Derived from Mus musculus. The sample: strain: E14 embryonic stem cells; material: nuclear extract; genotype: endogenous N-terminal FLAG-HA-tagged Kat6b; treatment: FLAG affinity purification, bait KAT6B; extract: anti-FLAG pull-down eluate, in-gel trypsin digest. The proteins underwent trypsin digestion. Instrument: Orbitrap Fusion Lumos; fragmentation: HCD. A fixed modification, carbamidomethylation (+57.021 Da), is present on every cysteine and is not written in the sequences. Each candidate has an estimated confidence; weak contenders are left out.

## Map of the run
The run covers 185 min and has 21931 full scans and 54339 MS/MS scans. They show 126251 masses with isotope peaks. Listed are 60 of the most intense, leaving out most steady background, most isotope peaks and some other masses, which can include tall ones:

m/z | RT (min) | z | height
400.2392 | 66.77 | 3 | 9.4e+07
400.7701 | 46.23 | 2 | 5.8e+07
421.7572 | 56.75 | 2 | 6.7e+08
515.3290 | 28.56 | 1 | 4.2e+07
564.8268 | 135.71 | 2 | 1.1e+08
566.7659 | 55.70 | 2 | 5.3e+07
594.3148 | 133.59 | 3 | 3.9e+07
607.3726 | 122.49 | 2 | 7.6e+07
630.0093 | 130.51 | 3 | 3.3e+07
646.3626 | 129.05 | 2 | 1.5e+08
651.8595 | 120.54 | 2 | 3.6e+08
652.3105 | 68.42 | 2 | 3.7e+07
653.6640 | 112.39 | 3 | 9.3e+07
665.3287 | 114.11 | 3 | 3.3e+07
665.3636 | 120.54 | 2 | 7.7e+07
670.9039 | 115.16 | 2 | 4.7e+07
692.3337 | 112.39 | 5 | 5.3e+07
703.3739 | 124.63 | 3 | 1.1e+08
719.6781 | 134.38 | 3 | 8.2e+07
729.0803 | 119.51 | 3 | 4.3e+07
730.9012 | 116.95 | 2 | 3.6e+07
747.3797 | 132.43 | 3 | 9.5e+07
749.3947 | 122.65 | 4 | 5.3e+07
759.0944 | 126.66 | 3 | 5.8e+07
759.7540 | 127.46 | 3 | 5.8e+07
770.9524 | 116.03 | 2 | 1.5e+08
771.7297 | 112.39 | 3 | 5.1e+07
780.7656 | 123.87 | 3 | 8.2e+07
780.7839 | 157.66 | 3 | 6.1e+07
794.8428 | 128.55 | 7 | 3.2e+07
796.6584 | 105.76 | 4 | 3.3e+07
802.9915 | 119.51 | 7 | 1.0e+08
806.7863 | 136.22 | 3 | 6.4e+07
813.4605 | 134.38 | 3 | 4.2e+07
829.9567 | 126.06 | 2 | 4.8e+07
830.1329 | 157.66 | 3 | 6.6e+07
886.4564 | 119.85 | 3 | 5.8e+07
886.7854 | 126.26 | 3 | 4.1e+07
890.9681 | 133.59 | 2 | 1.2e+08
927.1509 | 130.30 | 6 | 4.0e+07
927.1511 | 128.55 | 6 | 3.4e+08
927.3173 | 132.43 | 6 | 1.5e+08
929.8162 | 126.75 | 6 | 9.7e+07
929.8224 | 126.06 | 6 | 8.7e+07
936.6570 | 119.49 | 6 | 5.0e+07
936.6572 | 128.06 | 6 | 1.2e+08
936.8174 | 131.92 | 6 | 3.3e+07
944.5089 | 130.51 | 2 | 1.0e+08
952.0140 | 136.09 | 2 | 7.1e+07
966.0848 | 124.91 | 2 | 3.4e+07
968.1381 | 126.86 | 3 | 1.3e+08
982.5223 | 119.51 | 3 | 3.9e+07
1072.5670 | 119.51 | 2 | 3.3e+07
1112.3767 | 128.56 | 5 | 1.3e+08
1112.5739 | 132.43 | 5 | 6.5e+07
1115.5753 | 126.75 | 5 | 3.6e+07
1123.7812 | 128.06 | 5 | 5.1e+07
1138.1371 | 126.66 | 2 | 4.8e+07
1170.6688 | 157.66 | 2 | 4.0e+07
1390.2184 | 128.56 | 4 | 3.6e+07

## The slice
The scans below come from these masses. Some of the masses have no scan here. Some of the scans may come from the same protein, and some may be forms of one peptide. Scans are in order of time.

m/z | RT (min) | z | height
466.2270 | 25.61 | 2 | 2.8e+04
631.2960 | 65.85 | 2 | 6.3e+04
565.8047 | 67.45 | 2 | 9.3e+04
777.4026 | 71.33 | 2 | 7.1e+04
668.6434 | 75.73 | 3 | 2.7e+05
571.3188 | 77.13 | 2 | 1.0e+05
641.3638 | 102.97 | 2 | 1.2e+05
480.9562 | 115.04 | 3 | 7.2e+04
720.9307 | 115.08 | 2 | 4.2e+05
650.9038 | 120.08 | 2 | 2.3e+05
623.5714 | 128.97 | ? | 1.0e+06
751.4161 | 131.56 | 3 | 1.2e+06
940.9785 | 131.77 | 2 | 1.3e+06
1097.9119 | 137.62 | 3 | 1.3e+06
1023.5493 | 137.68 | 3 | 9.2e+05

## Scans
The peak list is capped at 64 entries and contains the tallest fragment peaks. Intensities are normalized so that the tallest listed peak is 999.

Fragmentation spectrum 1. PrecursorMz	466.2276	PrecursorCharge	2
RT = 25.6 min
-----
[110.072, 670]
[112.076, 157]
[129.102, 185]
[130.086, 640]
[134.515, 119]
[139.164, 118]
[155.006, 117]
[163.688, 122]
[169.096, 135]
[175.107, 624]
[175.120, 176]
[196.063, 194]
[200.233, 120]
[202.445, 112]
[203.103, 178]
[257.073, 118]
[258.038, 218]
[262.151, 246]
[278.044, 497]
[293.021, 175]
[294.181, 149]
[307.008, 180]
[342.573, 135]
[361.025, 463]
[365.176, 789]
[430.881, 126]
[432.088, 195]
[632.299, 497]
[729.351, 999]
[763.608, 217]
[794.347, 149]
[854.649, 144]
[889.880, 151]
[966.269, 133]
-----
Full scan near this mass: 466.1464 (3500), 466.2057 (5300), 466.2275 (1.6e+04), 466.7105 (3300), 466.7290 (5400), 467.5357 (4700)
ID: TTPAEQER (fairly confident)
From: Periodic tryptophan protein 2 homolog (Pwp2, Q8BU03)
Peak identities: 175.107 = a2+, 175.120 = y1+, 203.103 = b2+, 365.176 = y6++, 632.299 = y5+, 729.351 = y6+

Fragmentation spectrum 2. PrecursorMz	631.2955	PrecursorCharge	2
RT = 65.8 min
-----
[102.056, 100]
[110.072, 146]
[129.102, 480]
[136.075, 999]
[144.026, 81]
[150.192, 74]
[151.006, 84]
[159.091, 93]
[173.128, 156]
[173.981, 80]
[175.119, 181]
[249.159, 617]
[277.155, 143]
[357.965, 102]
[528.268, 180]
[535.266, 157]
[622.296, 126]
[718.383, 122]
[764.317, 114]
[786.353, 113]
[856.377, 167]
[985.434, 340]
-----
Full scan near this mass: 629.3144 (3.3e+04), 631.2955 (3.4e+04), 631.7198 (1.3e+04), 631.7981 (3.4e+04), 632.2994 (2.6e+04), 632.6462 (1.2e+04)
ID: LYEAYSSICR (fairly confident)
From: Cell division control protein 6 homolog (Cdc6, O89033)
Peak identities: 102.056 = immonium E, 136.075 = immonium Y, 175.119 = y1+, 249.159 = a2+, 277.155 = b2+, 535.266 = y4+, 622.296 = y5+, 985.434 = y8+

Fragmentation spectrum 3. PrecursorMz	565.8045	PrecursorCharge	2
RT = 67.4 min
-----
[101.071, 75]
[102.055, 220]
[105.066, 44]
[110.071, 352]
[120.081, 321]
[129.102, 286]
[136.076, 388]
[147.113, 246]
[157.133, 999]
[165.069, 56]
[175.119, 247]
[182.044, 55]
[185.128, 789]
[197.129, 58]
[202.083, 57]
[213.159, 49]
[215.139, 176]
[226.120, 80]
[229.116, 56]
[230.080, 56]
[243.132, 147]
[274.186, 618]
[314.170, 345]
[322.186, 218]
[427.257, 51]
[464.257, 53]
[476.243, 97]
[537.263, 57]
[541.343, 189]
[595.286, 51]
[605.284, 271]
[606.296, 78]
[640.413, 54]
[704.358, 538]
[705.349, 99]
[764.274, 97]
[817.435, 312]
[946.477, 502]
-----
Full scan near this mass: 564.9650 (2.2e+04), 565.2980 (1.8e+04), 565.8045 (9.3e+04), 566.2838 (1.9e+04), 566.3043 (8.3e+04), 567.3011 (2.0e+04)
ID: AIEIVESDVR (confident)
From: Cell division control protein 6 homolog (Cdc6, O89033)
Peak identities: 102.055 = immonium E, 157.133 = a2+, 175.119 = y1+, 185.128 = b2+, 213.159 = IV internal, 215.139 = IE-CO internal, 229.116 = VE internal, 243.132 = IE internal, 274.186 = y2+, 314.170 = b3+, 427.257 = b4+, 476.243 = y4+, 605.284 = y5+, 704.358 = y6+, 817.435 = y7+, 946.477 = y8+

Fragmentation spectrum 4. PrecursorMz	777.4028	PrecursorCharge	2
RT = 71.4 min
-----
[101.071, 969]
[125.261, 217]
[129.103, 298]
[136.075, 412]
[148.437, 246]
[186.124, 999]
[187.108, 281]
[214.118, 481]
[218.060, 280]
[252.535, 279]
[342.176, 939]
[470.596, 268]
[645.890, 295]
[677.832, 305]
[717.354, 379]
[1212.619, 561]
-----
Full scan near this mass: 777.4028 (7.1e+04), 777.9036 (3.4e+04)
ID: NVQPVPTTPCVDVK (tentative)
From: Cell division control protein 6 homolog (Cdc6, O89033), if the peptide is right
Peak identities: 101.071 = immonium Q, 129.103 = y1-H2O+, 186.124 = a2+, 214.118 = b2+, 342.176 = b3+, 717.354 = y6+, 1212.619 = y11+

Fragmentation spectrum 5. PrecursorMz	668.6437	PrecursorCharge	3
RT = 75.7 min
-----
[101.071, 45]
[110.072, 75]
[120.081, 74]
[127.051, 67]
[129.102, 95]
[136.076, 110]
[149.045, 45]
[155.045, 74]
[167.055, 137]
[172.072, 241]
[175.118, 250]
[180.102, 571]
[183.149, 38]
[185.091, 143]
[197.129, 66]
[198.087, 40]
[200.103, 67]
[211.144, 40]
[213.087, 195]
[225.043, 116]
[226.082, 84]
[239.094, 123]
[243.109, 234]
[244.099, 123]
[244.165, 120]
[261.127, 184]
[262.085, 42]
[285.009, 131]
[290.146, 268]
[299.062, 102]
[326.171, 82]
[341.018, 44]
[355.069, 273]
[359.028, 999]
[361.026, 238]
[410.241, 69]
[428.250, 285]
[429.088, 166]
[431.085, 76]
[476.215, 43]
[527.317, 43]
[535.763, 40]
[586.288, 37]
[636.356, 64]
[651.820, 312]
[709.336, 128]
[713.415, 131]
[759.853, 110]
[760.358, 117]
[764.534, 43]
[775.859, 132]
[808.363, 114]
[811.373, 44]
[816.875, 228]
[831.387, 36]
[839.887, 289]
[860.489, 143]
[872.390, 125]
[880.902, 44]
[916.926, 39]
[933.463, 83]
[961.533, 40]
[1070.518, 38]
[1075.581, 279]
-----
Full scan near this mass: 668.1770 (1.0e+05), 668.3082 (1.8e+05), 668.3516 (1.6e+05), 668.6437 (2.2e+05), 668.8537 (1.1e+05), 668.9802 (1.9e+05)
ID: DPLGAYSETHSDDITQVR (fairly confident); alternatively GNAQNTDGAIWQWRDDR as its M+1 isotope (doubtful)
Another sequence also explains some of the peaks.
From: WD repeat-containing protein 89 (Wdr89, Q9D0R9)
Peak identities (best match): 101.071 = immonium Q, 110.072 = immonium H, 136.076 = immonium Y, 175.118 = y1+, 185.091 = a2+, 213.087 = b2+, 326.171 = b3+, 535.763 = y9++, 586.288 = y10++, 775.859 = y13++, 811.373 = y14++, 839.887 = y15++, 933.463 = y8+, 1070.518 = y9+
Likely also present: IM[+15.9949]NTFSVVPSPK (2+), giving 244.165 = y2+, 261.127 = b2+, 428.250 = y4+, 476.215 = b4+, 527.317 = y5+, 713.415 = y7+, 860.489 = y8+, 961.533 = y9+, 1075.581 = y10+

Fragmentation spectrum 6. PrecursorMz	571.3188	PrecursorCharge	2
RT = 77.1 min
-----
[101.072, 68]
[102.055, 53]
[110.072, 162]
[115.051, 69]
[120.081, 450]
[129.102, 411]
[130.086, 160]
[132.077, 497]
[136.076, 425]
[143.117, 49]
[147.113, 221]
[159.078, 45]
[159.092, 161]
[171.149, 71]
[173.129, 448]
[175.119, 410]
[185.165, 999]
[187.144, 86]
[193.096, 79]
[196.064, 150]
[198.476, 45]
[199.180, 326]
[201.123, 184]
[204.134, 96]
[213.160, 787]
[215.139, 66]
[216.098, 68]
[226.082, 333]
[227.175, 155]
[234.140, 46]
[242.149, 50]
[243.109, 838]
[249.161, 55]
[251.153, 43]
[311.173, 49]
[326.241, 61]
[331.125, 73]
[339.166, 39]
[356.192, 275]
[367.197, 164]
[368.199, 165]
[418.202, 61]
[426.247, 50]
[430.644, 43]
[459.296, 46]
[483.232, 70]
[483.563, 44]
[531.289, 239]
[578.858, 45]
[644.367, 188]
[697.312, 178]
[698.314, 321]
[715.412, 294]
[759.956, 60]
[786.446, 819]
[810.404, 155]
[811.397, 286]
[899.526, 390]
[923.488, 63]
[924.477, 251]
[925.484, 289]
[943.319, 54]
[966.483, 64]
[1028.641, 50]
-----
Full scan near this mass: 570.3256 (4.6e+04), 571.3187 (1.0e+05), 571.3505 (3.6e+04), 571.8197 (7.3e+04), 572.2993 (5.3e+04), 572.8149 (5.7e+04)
ID: NQIAAILQDR (confident)
From: Cell division control protein 6 homolog (Cdc6, O89033)
Peak identities: 101.072 = immonium Q, 175.119 = y1+, 226.082 = b2-NH3+, 243.109 = b2+, 339.166 = b3-NH3+, 356.192 = b3+, 418.202 = y3+, 531.289 = y4+, 644.367 = y5+, 715.412 = y6+, 786.446 = y7+, 899.526 = y8+

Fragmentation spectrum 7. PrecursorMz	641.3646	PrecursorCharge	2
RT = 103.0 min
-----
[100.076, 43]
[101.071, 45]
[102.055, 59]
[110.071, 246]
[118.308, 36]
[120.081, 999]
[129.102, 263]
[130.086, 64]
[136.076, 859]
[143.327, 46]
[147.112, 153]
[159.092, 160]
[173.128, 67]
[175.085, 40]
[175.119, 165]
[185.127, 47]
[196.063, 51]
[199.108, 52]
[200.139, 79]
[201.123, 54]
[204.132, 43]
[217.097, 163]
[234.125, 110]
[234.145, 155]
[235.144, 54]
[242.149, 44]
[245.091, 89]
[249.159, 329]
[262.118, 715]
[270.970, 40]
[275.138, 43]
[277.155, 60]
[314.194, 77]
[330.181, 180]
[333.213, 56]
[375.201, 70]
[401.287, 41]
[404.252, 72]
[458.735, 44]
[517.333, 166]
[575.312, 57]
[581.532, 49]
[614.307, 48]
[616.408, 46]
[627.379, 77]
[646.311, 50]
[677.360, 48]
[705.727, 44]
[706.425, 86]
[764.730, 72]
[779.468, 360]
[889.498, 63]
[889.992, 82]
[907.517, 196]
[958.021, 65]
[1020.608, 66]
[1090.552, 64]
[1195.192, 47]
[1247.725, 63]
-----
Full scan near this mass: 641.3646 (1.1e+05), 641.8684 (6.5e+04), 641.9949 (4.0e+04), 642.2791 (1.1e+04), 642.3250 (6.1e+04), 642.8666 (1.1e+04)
ID: FNIQYVLAVSK (confident)
From: Periodic tryptophan protein 2 homolog (Pwp2, Q8BU03)
Peak identities: 101.071 = immonium Q, 120.081 = immonium F, 129.102 = y1-H2O+, 130.086 = y1-NH3+, 136.076 = immonium Y, 147.112 = y1+, 185.127 = LA internal, 234.125 = a2+, 234.145 = y2+, 242.149 = IQ internal, 245.091 = b2-NH3+, 262.118 = b2+, 333.213 = y3+, 375.201 = b3+, 404.252 = y4+, 517.333 = y5+, 616.408 = y6+, 779.468 = y7+, 889.498 = y8-H2O+, 907.517 = y8+, 1020.608 = y9+

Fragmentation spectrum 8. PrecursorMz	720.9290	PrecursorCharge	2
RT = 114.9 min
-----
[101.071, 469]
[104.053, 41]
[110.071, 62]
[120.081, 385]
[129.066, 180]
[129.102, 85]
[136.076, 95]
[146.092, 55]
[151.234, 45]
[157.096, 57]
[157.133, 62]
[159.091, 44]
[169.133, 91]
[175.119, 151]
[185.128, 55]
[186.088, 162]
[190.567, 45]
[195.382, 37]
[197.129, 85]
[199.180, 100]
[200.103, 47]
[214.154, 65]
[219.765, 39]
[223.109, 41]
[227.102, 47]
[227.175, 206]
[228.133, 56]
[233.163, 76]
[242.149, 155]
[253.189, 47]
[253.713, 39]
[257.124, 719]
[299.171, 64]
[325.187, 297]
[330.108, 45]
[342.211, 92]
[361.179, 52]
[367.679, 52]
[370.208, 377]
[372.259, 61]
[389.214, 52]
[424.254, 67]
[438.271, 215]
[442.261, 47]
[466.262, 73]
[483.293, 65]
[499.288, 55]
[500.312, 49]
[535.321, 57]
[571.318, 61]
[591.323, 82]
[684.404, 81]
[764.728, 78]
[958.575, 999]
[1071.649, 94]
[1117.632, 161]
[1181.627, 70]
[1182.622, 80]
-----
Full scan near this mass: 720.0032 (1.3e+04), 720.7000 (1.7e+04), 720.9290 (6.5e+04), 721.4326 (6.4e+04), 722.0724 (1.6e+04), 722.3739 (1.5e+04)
ID: AGQLLPVVQFLQK (fairly confident)
From: Periodic tryptophan protein 2 homolog (Pwp2, Q8BU03)
Peak identities: 101.071 = a2+, 120.081 = immonium F, 129.066 = b2+, 129.102 = y1-H2O+, 169.133 = PV-CO internal, 186.088 = GQ internal, 197.129 = PV internal, 199.180 = LL-CO internal, 214.154 = QL-CO internal, 227.175 = LL internal, 228.133 = VQ internal, 242.149 = QL internal, 257.124 = b3+, 299.171 = GQL internal, 342.211 = a4+, 370.208 = b4+, 424.254 = PVVQ internal, 466.262 = b5-NH3+, 483.293 = b5+, 535.321 = y4+, 684.404 = PVVQFL internal, 958.575 = y8+, 1071.649 = y9+

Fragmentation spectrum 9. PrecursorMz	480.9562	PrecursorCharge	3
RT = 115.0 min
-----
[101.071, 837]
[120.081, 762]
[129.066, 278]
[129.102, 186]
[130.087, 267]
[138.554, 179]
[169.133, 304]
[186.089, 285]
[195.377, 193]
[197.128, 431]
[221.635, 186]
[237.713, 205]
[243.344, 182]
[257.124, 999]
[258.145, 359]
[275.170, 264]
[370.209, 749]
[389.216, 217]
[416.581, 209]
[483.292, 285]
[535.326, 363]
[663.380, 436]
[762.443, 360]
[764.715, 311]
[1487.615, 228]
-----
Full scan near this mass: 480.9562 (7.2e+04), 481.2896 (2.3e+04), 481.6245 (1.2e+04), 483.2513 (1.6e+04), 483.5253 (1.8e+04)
Same neutral mass as scan 8, in a different charge state and at about the same time. Recurring here: that scan's b2+, b3+, b4+, b5+ and y4+.
ID: AGQLLPVVQFLQK (confident)
From: Periodic tryptophan protein 2 homolog (Pwp2, Q8BU03)
Peak identities: 101.071 = a2+, 120.081 = immonium F, 129.066 = b2+, 129.102 = y1-H2O+, 130.087 = y1-NH3+, 169.133 = PV-CO internal, 186.089 = GQ internal, 197.128 = PV internal, 257.124 = b3+, 258.145 = y2-NH3+, 275.170 = y2+, 370.209 = b4+, 389.216 = QFL internal, 483.292 = b5+, 535.326 = y4+, 663.380 = y5+, 762.443 = y6+

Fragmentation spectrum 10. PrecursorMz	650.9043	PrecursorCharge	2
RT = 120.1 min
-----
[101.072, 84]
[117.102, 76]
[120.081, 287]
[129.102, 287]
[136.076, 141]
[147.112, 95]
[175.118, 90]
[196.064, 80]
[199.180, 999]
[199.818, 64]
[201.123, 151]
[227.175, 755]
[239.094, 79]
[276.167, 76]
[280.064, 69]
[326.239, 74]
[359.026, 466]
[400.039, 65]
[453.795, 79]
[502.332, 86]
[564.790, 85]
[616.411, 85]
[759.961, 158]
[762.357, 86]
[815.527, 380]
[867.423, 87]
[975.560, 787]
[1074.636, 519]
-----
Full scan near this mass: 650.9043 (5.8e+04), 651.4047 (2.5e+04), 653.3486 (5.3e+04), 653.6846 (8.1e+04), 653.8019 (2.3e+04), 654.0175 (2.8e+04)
ID: ILVCSLLLLTR (confident)
From: Cell division control protein 6 homolog (Cdc6, O89033)
Peak identities: 175.118 = y1+, 199.180 = a2+, 201.123 = SL internal, 227.175 = b2+, 276.167 = y2+, 326.239 = b3+, 502.332 = y4+, 815.527 = y7+, 975.560 = y8+, 1074.636 = y9+

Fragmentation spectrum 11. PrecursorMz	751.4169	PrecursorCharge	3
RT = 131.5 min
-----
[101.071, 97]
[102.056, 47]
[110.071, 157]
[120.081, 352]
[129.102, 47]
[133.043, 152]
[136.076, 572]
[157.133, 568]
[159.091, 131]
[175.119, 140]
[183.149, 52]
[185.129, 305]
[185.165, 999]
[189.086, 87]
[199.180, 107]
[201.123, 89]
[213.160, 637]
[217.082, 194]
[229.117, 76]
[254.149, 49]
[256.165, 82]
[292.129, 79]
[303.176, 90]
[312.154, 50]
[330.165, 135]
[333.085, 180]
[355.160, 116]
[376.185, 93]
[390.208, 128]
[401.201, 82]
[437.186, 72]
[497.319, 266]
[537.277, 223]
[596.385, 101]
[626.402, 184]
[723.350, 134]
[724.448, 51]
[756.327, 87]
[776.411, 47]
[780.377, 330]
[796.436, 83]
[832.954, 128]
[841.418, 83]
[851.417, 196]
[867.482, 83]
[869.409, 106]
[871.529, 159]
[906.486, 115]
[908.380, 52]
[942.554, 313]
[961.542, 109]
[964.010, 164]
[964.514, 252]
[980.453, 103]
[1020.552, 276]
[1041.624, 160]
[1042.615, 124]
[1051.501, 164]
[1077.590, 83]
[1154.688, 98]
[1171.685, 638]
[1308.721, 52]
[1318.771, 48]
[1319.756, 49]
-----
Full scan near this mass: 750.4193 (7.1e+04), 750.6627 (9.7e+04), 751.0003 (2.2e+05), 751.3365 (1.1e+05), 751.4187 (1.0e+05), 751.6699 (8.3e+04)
ID: VLLDFLDQHPISFTPLIQR (confident)
From: Importin-11 (Ipo11, Q8K2V6)
Peak identities: 101.071 = immonium Q, 110.071 = immonium H, 120.081 = immonium F, 175.119 = y1+, 185.165 = a2+, 213.160 = b2+, 303.176 = y2+, 376.185 = LDF internal, 626.402 = y5+, 776.411 = y13++, 832.954 = y14++, 906.486 = y15++, 961.542 = y8+, 964.010 = y16++, 964.514 = y16++ isotope, 1020.552 = y17++, 1171.685 = y10+, 1308.721 = y11+

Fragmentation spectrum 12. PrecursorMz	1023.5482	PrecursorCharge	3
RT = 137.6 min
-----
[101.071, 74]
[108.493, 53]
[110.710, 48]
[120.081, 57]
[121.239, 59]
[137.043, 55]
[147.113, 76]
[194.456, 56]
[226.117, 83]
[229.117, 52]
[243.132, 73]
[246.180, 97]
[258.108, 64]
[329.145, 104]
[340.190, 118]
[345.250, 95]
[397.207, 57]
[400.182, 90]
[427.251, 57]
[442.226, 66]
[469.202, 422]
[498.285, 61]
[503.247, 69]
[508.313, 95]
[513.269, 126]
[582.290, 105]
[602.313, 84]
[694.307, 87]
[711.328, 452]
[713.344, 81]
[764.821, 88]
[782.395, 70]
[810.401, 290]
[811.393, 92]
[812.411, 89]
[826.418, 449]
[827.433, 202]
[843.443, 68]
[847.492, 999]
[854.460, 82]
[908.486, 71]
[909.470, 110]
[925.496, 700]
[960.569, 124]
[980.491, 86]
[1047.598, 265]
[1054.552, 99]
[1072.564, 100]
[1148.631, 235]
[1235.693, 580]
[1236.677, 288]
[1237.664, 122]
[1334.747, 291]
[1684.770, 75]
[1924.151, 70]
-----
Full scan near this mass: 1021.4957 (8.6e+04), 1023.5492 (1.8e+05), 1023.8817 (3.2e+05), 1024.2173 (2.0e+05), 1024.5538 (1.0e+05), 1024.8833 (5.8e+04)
ID: LAQEALEAVPQNEIEVVSTSLPELYVVK (fairly confident)
From: Periodic tryptophan protein 2 homolog (Pwp2, Q8BU03)
Peak identities: 101.071 = immonium Q, 147.113 = y1+, 226.117 = PQ internal, 229.117 = EV internal, 243.132 = LE internal, 246.180 = y2+, 258.108 = QE internal, 329.145 = AQE internal, 345.250 = y3+, 397.207 = EAVP internal, 400.182 = AQEA internal, 442.226 = b4+, 469.202 = PQNE internal, 503.247 = PELY internal, 508.313 = y4+, 513.269 = b5+, 582.290 = PQNEI internal, 602.313 = PELYV internal, 711.328 = PQNEIE internal, 826.418 = b8+, 847.492 = y7+, 908.486 = b9-NH3+, 925.496 = b9+, 960.569 = y8+, 1047.598 = y9+, 1072.564 = y19++, 1148.631 = y21-H2O++, 1235.693 = y11+, 1334.747 = y12+

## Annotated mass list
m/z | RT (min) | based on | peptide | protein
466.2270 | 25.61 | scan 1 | TTPAEQER | Pwp2
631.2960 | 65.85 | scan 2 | LYEAYSSICR | Cdc6
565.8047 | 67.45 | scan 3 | AIEIVESDVR | Cdc6
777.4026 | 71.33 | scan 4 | NVQPVPTTPCVDVK (uncertain) | Cdc6, if the peptide is right
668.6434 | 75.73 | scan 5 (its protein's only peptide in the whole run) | DPLGAYSETHSDDITQVR | Wdr89 (rests on one peptide)
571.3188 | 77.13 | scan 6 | NQIAAILQDR | Cdc6
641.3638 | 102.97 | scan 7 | FNIQYVLAVSK | Pwp2
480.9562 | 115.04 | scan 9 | AGQLLPVVQFLQK | Pwp2
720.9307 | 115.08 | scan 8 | AGQLLPVVQFLQK | Pwp2
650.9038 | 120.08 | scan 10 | ILVCSLLLLTR | Cdc6
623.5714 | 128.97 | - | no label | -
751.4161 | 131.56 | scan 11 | VLLDFLDQHPISFTPLIQR | Ipo11
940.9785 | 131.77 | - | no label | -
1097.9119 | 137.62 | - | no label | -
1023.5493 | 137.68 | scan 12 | LAQEALEAVPQNEIEVVSTSLPELYVVK | Pwp2

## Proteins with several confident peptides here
- Scans 1, 7, 8, 9 and 12: 4 peptides of Periodic tryptophan protein 2 homolog (Pwp2, Q8BU03). These scans cover residues 261-268, 774-801, 838-850 and 868-878 of its 919 residues.
- Scans 2, 3, 6 and 10: 4 peptides of Cell division control protein 6 homolog (Cdc6, O89033). These scans cover residues 351-360, 399-408, 465-475 and 487-496 of its 562 residues. Scan 4 may belong here too.